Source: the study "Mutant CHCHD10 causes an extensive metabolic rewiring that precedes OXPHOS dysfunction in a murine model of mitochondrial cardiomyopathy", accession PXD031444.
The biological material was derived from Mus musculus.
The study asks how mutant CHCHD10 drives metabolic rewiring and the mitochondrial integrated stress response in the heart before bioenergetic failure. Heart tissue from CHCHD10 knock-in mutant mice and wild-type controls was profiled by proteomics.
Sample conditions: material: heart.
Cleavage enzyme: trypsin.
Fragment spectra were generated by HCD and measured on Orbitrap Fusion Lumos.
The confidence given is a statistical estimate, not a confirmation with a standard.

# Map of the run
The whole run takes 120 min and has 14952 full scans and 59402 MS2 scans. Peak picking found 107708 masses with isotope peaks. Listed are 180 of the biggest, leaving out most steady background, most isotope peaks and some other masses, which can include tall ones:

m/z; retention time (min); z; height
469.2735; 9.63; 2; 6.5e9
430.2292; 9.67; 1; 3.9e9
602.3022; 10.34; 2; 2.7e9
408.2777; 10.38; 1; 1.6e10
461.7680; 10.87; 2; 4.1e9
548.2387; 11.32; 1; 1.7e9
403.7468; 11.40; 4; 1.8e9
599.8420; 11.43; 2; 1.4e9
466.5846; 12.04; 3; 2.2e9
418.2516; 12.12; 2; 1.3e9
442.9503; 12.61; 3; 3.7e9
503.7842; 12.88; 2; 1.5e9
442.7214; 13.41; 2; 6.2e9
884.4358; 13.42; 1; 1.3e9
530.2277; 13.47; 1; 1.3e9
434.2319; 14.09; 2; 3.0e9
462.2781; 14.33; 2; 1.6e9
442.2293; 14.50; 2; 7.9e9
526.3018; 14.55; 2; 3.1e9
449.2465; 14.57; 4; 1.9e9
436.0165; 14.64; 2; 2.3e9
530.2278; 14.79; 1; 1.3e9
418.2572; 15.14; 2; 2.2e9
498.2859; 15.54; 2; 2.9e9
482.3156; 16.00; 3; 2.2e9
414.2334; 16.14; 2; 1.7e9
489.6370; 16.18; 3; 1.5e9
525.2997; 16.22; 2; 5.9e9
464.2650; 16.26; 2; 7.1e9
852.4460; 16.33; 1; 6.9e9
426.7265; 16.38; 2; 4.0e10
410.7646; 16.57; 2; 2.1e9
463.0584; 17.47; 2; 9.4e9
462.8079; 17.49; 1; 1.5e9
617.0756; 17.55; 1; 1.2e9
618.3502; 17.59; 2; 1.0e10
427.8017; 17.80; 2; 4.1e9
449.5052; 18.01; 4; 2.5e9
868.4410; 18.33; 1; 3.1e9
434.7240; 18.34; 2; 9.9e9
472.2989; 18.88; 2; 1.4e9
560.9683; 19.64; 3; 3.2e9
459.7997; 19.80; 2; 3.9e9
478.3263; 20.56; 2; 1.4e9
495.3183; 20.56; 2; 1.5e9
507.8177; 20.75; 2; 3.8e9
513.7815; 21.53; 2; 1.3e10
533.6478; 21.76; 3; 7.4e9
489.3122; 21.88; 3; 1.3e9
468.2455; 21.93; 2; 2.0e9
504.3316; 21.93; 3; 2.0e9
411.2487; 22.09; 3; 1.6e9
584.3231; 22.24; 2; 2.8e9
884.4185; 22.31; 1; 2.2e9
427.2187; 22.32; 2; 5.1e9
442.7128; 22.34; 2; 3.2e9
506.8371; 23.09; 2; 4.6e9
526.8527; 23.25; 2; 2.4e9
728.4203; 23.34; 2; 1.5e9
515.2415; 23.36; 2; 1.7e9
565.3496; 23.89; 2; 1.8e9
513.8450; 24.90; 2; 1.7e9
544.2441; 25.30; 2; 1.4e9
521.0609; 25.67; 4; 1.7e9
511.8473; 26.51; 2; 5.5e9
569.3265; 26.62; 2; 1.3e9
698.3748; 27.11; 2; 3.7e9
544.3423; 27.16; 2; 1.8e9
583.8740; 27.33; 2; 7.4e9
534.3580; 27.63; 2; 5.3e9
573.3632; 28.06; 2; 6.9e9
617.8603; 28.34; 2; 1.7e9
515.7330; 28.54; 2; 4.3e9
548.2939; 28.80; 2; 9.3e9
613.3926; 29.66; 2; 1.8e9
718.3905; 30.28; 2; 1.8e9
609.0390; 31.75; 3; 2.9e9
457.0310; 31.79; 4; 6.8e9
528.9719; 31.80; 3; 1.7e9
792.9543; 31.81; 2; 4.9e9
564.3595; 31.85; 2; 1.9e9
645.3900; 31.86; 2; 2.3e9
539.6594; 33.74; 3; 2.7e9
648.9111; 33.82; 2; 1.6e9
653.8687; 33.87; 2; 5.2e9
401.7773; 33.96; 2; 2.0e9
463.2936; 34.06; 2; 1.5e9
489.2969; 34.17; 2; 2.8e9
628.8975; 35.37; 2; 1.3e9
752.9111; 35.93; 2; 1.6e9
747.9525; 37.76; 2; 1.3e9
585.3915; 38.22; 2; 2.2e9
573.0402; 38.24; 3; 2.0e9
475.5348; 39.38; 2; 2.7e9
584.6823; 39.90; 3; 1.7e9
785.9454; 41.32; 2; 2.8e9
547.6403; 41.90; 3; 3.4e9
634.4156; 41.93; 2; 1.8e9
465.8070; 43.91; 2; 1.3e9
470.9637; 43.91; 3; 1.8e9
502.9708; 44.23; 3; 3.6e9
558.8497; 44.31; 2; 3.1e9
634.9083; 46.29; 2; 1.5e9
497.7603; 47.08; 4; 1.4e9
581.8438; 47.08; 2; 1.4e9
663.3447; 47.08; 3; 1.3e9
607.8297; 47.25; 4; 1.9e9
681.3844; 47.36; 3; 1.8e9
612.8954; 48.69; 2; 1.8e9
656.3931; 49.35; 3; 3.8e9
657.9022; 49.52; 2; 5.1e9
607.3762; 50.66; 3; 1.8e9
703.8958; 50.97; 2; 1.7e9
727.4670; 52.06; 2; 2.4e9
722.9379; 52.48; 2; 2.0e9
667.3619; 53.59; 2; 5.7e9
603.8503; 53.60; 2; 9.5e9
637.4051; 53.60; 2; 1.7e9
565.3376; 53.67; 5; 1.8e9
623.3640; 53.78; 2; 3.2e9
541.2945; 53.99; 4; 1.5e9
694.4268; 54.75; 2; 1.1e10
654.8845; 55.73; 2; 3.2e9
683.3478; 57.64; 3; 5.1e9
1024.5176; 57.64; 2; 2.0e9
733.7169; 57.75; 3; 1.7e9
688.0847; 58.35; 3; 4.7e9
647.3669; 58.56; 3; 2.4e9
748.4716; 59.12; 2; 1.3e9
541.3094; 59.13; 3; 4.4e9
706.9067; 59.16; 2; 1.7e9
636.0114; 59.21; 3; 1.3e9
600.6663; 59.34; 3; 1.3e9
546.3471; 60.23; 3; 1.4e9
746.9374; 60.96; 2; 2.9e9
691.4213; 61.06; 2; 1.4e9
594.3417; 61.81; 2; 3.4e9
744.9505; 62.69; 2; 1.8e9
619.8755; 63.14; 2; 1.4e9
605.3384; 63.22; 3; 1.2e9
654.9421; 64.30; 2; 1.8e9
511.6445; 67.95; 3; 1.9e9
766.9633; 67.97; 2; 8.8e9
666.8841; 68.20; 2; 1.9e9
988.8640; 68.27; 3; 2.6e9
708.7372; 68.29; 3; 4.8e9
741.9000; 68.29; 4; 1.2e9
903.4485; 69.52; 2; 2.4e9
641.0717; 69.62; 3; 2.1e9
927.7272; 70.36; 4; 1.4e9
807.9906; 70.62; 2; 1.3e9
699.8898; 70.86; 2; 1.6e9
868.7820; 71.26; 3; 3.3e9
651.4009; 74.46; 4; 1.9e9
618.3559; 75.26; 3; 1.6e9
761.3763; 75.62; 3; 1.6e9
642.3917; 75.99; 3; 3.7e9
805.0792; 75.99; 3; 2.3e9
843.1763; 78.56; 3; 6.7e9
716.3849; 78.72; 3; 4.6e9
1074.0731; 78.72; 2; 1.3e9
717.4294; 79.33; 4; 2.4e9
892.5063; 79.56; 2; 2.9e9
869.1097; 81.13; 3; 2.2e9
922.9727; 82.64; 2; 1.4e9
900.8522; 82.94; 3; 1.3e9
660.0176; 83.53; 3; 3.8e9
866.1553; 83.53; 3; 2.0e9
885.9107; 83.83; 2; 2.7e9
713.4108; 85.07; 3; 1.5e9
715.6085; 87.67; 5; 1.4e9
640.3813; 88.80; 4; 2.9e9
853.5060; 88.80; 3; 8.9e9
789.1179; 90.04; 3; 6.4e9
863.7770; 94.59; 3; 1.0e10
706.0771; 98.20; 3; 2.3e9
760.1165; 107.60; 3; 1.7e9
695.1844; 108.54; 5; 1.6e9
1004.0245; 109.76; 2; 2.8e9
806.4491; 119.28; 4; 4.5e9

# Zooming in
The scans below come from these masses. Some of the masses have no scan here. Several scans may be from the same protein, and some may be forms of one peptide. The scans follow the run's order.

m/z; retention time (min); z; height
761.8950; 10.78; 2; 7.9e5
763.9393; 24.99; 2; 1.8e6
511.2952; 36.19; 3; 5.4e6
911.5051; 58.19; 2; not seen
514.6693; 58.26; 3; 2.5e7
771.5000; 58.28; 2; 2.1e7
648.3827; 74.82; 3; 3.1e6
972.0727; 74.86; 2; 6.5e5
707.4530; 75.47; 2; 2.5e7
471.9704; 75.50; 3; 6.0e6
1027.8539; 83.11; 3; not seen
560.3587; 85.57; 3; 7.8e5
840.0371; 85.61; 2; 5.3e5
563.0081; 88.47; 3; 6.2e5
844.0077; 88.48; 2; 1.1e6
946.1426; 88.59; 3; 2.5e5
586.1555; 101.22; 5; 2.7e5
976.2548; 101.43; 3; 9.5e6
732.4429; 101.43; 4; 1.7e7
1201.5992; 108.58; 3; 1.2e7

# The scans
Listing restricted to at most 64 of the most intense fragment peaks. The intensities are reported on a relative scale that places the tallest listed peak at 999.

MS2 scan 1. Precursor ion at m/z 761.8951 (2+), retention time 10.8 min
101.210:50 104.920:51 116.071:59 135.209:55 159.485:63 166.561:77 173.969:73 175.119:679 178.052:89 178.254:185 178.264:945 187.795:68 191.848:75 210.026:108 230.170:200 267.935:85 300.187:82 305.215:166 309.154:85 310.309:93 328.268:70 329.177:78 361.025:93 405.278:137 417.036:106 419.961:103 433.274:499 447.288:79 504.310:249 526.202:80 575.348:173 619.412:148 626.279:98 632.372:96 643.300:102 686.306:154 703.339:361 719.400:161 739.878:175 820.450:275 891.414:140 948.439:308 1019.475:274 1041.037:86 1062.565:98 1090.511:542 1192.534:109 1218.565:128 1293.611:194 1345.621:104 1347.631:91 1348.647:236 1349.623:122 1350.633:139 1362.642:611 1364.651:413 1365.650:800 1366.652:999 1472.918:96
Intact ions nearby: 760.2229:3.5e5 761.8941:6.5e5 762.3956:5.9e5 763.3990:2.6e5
Suggested sequence: [TMTpro]-QAAGSTPGTASDR (99%)
Peak assignments: 175.12 [y1]; 703.34 [y7]; 891.41 [y9]; 948.44 [y10]; 1019.48 [y11]; 1090.51 [y12]; 433.27 [b1]; 504.31 [b2]; 575.35 [b3]; 632.37 [b4]; 719.40 [b5]; 820.45 [b6]; 686.31 [y7-NH3]; 405.28 [a1]; 305.22 [whole tag]

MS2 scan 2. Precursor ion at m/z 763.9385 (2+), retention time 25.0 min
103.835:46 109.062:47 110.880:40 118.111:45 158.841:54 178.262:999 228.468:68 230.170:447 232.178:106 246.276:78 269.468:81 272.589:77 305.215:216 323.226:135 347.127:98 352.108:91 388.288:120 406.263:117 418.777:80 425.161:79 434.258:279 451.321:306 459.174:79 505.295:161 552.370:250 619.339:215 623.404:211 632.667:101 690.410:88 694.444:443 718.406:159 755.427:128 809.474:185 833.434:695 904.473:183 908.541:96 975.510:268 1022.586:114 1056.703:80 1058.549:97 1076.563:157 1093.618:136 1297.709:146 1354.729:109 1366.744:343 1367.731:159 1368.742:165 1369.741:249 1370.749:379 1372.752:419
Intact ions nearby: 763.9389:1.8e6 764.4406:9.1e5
Suggested sequence: [TMTpro]-EANVDAATK[TMTpro] (99%)
Peak assignments: 451.32 [y1]; 552.37 [y2]; 623.40 [y3]; 694.44 [y4]; 809.47 [y5]; 908.54 [y6]; 1022.59 [y7]; 1093.62 [y8]; 434.26 [b1]; 505.30 [b2]; 619.34 [b3]; 718.41 [b4]; 833.43 [b5]; 904.47 [b6]; 975.51 [b7]; 1076.56 [b8]; 1058.55 [b8-H2O]; 406.26 [a1]; 690.41 [a4]; 755.43 [parent-NH3++]; 305.22 [whole tag]

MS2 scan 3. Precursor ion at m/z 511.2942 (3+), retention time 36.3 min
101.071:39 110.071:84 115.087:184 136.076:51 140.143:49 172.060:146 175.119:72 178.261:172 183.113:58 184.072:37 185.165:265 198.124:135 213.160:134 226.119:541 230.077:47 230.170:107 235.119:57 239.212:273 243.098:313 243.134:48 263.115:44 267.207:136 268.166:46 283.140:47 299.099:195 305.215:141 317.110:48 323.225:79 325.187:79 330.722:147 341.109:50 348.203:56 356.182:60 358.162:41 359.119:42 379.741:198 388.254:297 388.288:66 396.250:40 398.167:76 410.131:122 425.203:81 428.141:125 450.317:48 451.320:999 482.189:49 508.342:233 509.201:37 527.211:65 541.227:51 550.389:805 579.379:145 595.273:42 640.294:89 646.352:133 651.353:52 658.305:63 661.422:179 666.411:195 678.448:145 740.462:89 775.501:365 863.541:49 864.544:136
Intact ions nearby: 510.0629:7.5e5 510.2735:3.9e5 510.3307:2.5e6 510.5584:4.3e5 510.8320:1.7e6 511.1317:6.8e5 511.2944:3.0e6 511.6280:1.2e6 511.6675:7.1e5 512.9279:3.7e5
Suggested sequence: VLEDNSVPQVK[TMTpro] (99%)
Peak assignments: 451.32 [y1]; 550.39 [y2]; 678.45 [y3]; 775.50 [y4]; 388.25 [y4++]; 213.16 [b2]; 658.31 [b6]; 661.42 [y3-NH3]; 379.74 [y4-NH3++]; 651.35 [y9-H2O++]; 640.29 [b6-H2O]; 185.17 [a2]; 299.10 [int. DNS-H2O]; 317.11 [int. DNS]; 325.19 [int. VPQ]; 341.11 [int. EDN-H2O]; 358.16 [int. LED]; 359.12 [int. EDN]; 101.07 [imm(Q)]; 305.22 [whole tag]

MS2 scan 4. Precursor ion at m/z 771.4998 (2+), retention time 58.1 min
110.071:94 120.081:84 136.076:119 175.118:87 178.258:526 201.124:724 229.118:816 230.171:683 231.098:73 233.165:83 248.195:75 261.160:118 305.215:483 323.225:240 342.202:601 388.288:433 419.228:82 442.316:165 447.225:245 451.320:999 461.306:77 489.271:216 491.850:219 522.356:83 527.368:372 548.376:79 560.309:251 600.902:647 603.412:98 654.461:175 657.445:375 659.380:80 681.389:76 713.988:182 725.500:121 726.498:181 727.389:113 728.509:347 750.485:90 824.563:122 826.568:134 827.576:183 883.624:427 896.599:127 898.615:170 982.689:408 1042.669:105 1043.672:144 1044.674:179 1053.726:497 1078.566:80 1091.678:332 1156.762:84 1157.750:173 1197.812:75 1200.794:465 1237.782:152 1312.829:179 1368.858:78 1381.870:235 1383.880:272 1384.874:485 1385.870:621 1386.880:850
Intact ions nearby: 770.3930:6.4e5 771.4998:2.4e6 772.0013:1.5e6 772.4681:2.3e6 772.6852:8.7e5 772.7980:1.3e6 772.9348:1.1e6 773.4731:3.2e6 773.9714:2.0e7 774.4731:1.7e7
Suggested sequence: DIIFAVK[TMTpro]K[TMTpro] (99%)
Peak assignments: 451.32 [y1]; 883.62 [y2]; 982.69 [y3]; 1053.73 [y4]; 527.37 [y4++]; 1200.79 [y5]; 600.90 [y5++]; 657.45 [y6++]; 713.99 [y7++]; 229.12 [b2]; 342.20 [b3]; 489.27 [b4]; 560.31 [b5]; 659.38 [b6]; 1091.68 [b7]; 201.12 [a2]; 233.17 [int. IF-CO]; 261.16 [int. IF]; 603.41 [int. AVK[TMTpro]]; 750.49 [int. FAVK[TMTpro]]; 120.08 [imm(F)]; 305.22 [whole tag]

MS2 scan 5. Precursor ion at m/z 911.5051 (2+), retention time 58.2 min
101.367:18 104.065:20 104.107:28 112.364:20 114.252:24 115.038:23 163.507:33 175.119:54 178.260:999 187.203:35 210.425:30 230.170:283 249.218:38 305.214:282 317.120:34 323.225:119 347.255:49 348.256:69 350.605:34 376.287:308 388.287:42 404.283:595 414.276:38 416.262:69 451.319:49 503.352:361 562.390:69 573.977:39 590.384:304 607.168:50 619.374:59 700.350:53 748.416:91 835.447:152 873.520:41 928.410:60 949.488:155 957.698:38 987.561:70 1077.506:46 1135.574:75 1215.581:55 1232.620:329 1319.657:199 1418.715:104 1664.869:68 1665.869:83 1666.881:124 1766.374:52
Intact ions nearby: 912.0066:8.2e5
Suggested sequence: [TMTpro]-VVSPWNSED[Dehydrated]AK[TMTpro] (85%); other (15%)
Peak assignments: 451.32 [y1]; 619.37 [y3]; 748.42 [y4]; 835.45 [y5]; 949.49 [y6]; 1135.57 [y7]; 1232.62 [y8]; 1319.66 [y9]; 1418.72 [y10]; 404.28 [b1]; 503.35 [b2]; 590.38 [b3]; 873.52 [b5]; 987.56 [b6]; 376.29 [a1]; 562.39 [a3]; 305.21 [whole tag]

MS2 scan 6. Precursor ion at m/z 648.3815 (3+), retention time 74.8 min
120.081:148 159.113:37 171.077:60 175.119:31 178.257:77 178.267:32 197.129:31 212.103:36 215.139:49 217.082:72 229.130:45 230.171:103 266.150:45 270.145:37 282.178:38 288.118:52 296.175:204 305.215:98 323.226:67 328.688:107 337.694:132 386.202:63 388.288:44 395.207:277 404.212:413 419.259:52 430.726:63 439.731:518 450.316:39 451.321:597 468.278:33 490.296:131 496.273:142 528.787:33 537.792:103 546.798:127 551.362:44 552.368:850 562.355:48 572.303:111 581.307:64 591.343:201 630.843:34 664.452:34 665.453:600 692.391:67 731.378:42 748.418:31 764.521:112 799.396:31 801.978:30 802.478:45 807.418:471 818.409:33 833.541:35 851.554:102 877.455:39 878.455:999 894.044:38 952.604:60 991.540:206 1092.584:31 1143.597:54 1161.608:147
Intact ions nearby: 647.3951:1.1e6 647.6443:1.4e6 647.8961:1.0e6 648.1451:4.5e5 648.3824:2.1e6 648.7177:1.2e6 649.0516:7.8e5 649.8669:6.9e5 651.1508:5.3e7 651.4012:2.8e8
Suggested sequence: [TMTpro]-NATTDALTSVLTK[TMTpro] (99%)
Peak assignments: 451.32 [y1]; 552.37 [y2]; 665.45 [y3]; 764.52 [y4]; 851.55 [y5]; 952.60 [y6]; 419.26 [b1]; 490.30 [b2]; 591.34 [b3]; 692.39 [b4]; 807.42 [b5]; 878.46 [b6]; 991.54 [b7]; 1092.58 [b8]; 833.54 [y5-H2O]; 1161.61 [b9-H2O]; 197.13 [int. LT-H2O]; 215.14 [int. LT]; 217.08 [int. TD]; 288.12 [int. TDA]; 305.22 [whole tag]

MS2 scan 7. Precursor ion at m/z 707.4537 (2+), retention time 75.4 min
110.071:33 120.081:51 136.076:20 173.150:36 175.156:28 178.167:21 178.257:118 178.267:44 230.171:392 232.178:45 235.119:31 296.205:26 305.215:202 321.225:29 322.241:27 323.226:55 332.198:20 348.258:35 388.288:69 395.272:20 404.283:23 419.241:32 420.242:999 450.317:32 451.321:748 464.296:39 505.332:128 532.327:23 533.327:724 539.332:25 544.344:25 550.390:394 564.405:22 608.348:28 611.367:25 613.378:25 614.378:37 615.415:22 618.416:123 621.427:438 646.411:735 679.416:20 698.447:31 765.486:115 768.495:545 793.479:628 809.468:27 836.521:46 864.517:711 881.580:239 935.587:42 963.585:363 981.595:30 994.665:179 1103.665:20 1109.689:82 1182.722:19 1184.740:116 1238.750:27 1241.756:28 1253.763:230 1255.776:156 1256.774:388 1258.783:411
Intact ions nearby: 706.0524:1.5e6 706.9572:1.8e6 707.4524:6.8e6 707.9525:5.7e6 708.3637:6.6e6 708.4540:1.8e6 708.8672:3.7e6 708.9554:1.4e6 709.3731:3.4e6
Suggested sequence: [TMTpro]-DIIFAVK[TMTpro] (99%)
Peak assignments: 451.32 [y1]; 550.39 [y2]; 621.43 [y3]; 768.50 [y4]; 881.58 [y5]; 994.67 [y6]; 420.24 [b1]; 533.33 [b2]; 646.41 [b3]; 793.48 [b4]; 864.52 [b5]; 963.59 [b6]; 505.33 [a2]; 618.42 [a3]; 765.49 [a4]; 836.52 [a5]; 935.59 [a6]; 698.45 [parent-H2O++]; 332.20 [int. IFA]; 120.08 [imm(F)]; 305.22 [whole tag]

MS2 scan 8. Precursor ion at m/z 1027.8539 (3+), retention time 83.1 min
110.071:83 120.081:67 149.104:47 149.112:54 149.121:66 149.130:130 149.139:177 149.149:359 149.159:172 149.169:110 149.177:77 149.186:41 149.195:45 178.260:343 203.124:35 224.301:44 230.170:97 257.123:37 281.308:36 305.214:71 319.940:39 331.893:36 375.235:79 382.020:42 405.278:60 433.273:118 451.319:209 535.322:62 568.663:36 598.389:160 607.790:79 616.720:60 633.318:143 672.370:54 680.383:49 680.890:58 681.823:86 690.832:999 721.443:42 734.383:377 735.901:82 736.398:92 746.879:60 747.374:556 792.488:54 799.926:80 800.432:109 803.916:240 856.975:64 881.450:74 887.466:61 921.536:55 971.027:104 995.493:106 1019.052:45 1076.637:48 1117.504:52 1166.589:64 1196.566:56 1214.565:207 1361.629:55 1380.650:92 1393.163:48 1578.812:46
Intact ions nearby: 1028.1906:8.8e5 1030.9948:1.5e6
Suggested sequence: [TMTpro]-DRTSGTVEDDLIIFPDDC[Carbamidomethyl]EFK[TMTpro] via the M+1 peak (99%)
Peak assignments: 451.32 [y1]; 598.39 [y2]; 887.47 [y4]; 1117.50 [y6]; 1214.57 [y7]; 607.79 [y7++]; 1361.63 [y8]; 633.32 [b9++]; 1380.65 [b10]; 690.83 [b10++]; 747.37 [b11++]; 803.92 [b12++]; 1196.57 [y7-H2O]; 681.82 [b10-H2O++]; 120.08 [imm(F)]; 305.21 [whole tag]

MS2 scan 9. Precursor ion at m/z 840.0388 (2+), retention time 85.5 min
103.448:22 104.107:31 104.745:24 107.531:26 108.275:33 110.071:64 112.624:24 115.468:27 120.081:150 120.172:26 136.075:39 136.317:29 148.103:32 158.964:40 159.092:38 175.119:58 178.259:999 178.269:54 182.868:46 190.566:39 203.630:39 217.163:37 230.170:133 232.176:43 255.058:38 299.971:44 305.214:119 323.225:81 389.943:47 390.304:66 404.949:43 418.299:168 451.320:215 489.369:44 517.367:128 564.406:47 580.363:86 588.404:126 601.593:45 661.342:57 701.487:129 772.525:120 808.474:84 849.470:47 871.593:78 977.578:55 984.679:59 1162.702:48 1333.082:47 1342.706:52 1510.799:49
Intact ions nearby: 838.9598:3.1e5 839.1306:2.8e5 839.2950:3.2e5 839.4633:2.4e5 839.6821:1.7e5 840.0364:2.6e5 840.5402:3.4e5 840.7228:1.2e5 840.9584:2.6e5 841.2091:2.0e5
Suggested sequence: [TMTpro]-LVAIAVIDEK[TMTpro] (99%)
Peak assignments: 451.32 [y1]; 580.36 [y2]; 808.47 [y4]; 1162.70 [y8]; 418.30 [b1]; 517.37 [b2]; 588.40 [b3]; 701.49 [b4]; 772.53 [b5]; 871.59 [b6]; 984.68 [b7]; 390.30 [a1]; 489.37 [a2]; 305.21 [whole tag]

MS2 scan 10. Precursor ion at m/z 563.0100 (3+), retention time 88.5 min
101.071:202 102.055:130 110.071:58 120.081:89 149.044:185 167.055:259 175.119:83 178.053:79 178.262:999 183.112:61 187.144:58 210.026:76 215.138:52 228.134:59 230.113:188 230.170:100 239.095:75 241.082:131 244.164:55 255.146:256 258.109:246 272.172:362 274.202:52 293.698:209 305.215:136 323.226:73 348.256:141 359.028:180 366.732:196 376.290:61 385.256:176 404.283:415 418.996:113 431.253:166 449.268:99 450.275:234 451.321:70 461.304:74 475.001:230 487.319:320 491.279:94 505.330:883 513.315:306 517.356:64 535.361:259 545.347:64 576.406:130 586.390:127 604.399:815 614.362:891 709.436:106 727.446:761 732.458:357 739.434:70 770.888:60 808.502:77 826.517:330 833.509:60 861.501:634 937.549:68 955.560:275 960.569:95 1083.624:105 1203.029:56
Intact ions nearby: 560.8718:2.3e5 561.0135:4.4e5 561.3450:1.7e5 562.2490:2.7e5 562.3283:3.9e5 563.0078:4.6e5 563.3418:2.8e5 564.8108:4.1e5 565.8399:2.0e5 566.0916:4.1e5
Suggested sequence: [TMTpro]-VTVQEVLTQLPR (99%)
Peak assignments: 175.12 [y1]; 272.17 [y2]; 385.26 [y3]; 513.32 [y4]; 614.36 [y5]; 727.45 [y6]; 826.52 [y7]; 955.56 [y8]; 1083.62 [y9]; 404.28 [b1]; 505.33 [b2]; 604.40 [b3]; 732.46 [b4]; 861.50 [b5]; 960.57 [b6]; 255.15 [y2-NH3]; 709.44 [y6-H2O]; 808.50 [y7-H2O]; 937.55 [y8-H2O]; 487.32 [b2-H2O]; 586.39 [b3-H2O]; 376.29 [a1]; 576.41 [a3]; 833.51 [a5]; 187.14 [int. LT-CO]; 215.14 [int. LT]; 228.13 [int. VQ]; 230.11 [int. TQ]; 258.11 [int. QE]; 101.07 [imm(Q)]; 102.06 [imm(E)]; 305.22 [whole tag]

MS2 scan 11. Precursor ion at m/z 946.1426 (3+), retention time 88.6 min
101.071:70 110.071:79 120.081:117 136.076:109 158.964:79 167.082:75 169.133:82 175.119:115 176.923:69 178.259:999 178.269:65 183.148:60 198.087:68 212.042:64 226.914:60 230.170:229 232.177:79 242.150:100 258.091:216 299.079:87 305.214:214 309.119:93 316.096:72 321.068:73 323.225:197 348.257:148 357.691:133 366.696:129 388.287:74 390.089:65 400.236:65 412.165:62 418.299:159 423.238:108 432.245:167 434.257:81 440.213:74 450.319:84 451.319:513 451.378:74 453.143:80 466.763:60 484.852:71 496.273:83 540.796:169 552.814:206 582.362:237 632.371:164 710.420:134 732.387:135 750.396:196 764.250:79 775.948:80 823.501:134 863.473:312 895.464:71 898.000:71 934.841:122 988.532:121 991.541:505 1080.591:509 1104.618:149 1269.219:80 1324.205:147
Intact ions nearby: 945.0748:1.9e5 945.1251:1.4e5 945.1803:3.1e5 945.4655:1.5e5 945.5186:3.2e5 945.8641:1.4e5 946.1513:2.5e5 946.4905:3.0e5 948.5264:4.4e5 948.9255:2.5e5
Suggested sequence: [TMTpro]-EQSTLQLC[Carbamidomethyl]C[Carbamidomethyl]SMLPC[Carbamidomethyl]LQMK[TMTpro] via the M+1 peak (99%)
Peak assignments: 451.32 [y1]; 582.36 [y2]; 710.42 [y3]; 823.50 [y4]; 1080.59 [y6]; 540.80 [y6++]; 434.26 [b1]; 750.40 [b4]; 863.47 [b5]; 991.54 [b6]; 1104.62 [b7]; 732.39 [b4-H2O]; 101.07 [imm(Q)]; 305.21 [whole tag]

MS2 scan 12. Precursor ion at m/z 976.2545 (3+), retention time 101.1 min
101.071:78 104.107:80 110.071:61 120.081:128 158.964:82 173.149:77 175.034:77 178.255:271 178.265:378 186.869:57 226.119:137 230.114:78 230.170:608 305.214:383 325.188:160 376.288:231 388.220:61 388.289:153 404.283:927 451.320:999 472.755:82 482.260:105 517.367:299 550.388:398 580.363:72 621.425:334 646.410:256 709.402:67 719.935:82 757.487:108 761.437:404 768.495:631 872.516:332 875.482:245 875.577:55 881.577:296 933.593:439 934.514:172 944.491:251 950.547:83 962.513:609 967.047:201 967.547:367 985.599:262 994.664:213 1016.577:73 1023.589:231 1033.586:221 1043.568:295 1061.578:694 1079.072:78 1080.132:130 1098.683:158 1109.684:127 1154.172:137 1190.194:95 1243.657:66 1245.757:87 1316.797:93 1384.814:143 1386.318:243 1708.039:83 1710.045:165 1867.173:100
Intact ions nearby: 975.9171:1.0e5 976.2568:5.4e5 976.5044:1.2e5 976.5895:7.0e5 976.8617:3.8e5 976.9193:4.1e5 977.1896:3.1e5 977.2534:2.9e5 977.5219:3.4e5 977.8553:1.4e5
Relative to scan 7, this peptide measures about 1512.85 Da heavier. The peaks in common include that scan's y1, y2, y3, y4, y5 and y6.
Suggested sequence: [TMTpro]-VLEDNSVPQVK[TMTpro]DIIFAVK[TMTpro] (99%)
Peak assignments: 451.32 [y1]; 550.39 [y2]; 621.43 [y3]; 768.50 [y4]; 881.58 [y5]; 994.66 [y6]; 1109.68 [y7]; 933.59 [y11++]; 404.28 [b1]; 517.37 [b2]; 646.41 [b3]; 761.44 [b4]; 875.48 [b5]; 962.51 [b6]; 1061.58 [b7]; 967.05 [b12++]; 1023.59 [b13++]; 1080.13 [b14++]; 1043.57 [b7-H2O]; 376.29 [a1]; 934.51 [a6]; 1033.59 [a7]; 226.12 [int. PQ]; 325.19 [int. VPQ]; 757.49 [int. PQVK[TMTpro]]; 872.52 [int. PQVK[TMTpro]D]; 985.60 [int. PQVK[TMTpro]DI]; 101.07 [imm(Q)]; 120.08 [imm(F)]; 305.21 [whole tag]; 967.55 [b12++ M+1]

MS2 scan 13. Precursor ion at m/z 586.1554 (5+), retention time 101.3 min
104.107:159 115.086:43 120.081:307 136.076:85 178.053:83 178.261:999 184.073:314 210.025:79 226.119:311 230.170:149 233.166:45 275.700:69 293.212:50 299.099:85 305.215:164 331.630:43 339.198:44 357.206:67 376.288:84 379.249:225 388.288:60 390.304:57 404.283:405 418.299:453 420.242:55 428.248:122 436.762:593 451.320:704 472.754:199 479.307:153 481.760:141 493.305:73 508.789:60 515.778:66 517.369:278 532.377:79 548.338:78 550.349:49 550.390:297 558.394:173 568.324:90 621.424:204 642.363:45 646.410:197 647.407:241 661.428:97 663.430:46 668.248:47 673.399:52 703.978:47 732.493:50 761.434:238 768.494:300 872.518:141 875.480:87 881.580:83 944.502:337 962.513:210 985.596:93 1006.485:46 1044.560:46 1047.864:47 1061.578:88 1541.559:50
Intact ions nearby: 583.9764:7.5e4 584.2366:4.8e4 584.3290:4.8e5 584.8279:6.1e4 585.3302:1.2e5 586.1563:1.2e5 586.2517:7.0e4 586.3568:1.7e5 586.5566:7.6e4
Same neutral mass as scan 12, in a different charge state and at about the same time. Recurring here: scan 12's b5, b6, b7, y1, y2, y3, y4 and y5.
Suggested sequence: [TMTpro]-VLEDNSVPQVK[TMTpro]DIIFAVK[TMTpro] (99%)
Peak assignments: 451.32 [y1]; 550.39 [y2]; 275.70 [y2++]; 621.42 [y3]; 768.49 [y4]; 881.58 [y5]; 404.28 [b1]; 517.37 [b2]; 646.41 [b3]; 761.43 [b4]; 875.48 [b5]; 962.51 [b6]; 1061.58 [b7]; 532.38 [y2-H2O]; 944.50 [b6-H2O]; 1044.56 [b7-NH3]; 376.29 [a1]; 647.41 [int. VK[TMTpro]D]; 872.52 [int. PQVK[TMTpro]D]; 985.60 [int. PQVK[TMTpro]DI]; 120.08 [imm(F)]; 305.22 [whole tag]

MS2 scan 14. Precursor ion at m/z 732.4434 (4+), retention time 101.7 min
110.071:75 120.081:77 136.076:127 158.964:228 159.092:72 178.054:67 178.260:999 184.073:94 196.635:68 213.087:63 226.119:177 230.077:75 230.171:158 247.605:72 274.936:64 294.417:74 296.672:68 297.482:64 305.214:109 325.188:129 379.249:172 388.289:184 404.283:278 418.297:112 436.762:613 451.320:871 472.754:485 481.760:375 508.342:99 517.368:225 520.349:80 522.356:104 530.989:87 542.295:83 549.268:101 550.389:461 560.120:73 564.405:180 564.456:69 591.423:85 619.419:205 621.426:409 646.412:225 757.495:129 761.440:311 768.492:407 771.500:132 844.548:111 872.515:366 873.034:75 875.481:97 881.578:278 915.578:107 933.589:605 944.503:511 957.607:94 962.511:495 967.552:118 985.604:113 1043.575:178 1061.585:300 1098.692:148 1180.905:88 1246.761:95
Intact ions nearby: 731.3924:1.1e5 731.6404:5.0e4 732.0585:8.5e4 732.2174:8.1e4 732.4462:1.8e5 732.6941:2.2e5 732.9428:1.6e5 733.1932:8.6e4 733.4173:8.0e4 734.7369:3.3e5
Same neutral mass as scan 12, at another charge. The peaks in common include that scan's b6, b7, y1, y2, y3, y4, y5 and y11++.
Suggested sequence: [TMTpro]-VLEDNSVPQVK[TMTpro]DIIFAVK[TMTpro] (99%)
Peak assignments: 451.32 [y1]; 550.39 [y2]; 621.43 [y3]; 768.49 [y4]; 881.58 [y5]; 771.50 [y8++]; 933.59 [y11++]; 404.28 [b1]; 517.37 [b2]; 646.41 [b3]; 761.44 [b4]; 875.48 [b5]; 962.51 [b6]; 1061.59 [b7]; 944.50 [b6-H2O]; 1043.58 [b7-H2O]; 226.12 [int. PQ]; 230.08 [int. DN]; 325.19 [int. VPQ]; 757.50 [int. PQVK[TMTpro]]; 872.52 [int. PQVK[TMTpro]D]; 985.60 [int. PQVK[TMTpro]DI]; 120.08 [imm(F)]; 305.21 [whole tag]

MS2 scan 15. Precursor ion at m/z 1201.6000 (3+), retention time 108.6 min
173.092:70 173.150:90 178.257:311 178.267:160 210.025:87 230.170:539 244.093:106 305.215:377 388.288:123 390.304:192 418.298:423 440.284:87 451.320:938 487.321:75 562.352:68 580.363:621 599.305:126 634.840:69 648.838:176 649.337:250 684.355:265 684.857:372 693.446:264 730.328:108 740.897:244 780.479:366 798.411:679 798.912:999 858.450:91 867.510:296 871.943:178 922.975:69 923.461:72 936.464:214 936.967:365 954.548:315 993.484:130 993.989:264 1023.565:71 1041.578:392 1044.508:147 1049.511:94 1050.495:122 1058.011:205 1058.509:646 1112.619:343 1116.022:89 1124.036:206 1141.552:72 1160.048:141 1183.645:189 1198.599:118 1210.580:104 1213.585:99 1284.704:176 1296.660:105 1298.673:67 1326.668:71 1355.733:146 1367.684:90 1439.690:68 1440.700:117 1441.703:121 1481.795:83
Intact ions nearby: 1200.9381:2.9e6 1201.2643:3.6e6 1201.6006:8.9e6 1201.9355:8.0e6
Suggested sequence: unidentified

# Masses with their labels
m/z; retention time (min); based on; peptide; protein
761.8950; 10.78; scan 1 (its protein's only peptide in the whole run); [TMTpro]-QAAGSTPGTASDR; Rpain (rests on one peptide)
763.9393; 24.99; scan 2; [TMTpro]-EANVDAATK[TMTpro]; Ank3
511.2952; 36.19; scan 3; VLEDNSVPQVK[TMTpro]; Pdhb
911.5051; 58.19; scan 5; [TMTpro]-VVSPWNSED[Dehydrated]AK[TMTpro]; Pdhb
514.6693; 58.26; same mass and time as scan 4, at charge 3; DIIFAVK[TMTpro]K[TMTpro]; Pdhb
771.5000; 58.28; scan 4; DIIFAVK[TMTpro]K[TMTpro]; Pdhb
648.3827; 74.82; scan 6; [TMTpro]-NATTDALTSVLTK[TMTpro]; Ank3
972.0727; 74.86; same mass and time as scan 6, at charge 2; [TMTpro]-NATTDALTSVLTK[TMTpro]; Ank3
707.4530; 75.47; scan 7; [TMTpro]-DIIFAVK[TMTpro]; Pdhb
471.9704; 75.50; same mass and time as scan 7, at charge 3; [TMTpro]-DIIFAVK[TMTpro]; Pdhb
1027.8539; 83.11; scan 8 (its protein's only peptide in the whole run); [TMTpro]-DRTSGTVEDDLIIFPDDC[Carbamidomethyl]EFK[TMTpro] via the M+1 peak; Adrm1 (rests on one peptide)
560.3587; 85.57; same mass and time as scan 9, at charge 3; [TMTpro]-LVAIAVIDEK[TMTpro]; Tmx3
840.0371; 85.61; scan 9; [TMTpro]-LVAIAVIDEK[TMTpro]; Tmx3
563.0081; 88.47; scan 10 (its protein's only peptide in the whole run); [TMTpro]-VTVQEVLTQLPR; Focad (rests on one peptide)
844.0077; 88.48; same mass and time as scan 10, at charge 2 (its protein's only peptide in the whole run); [TMTpro]-VTVQEVLTQLPR; Focad (rests on one peptide)
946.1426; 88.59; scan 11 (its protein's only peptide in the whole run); [TMTpro]-EQSTLQLC[Carbamidomethyl]C[Carbamidomethyl]SMLPC[Carbamidomethyl]LQMK[TMTpro] via the M+1 peak; Focad (rests on one peptide)
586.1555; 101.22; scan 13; [TMTpro]-VLEDNSVPQVK[TMTpro]DIIFAVK[TMTpro]; Pdhb
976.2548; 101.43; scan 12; [TMTpro]-VLEDNSVPQVK[TMTpro]DIIFAVK[TMTpro]; Pdhb
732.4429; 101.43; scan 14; [TMTpro]-VLEDNSVPQVK[TMTpro]DIIFAVK[TMTpro]; Pdhb
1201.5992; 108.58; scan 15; not assigned; -

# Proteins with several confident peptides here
- Scans 2 and 6: 2 peptides of Ankyrin-3 (Ank3, G5E8K5). These scans cover residues 80-88 and 1536-1548 of its 1961 residues.
- Scans 3, 4, 5, 7, 12, 13 and 14: 5 peptides of Pyruvate dehydrogenase E1 component subunit beta, mitochondrial (Pdhb, Q9D051). These scans cover residues 174-184 and 337-355 of its 359 residues.
- Scans 10 and 11: 2 peptides of Focadhesin (Focad, A2AKG8). These scans cover residues 218-235 and 1721-1732 of its 1798 residues.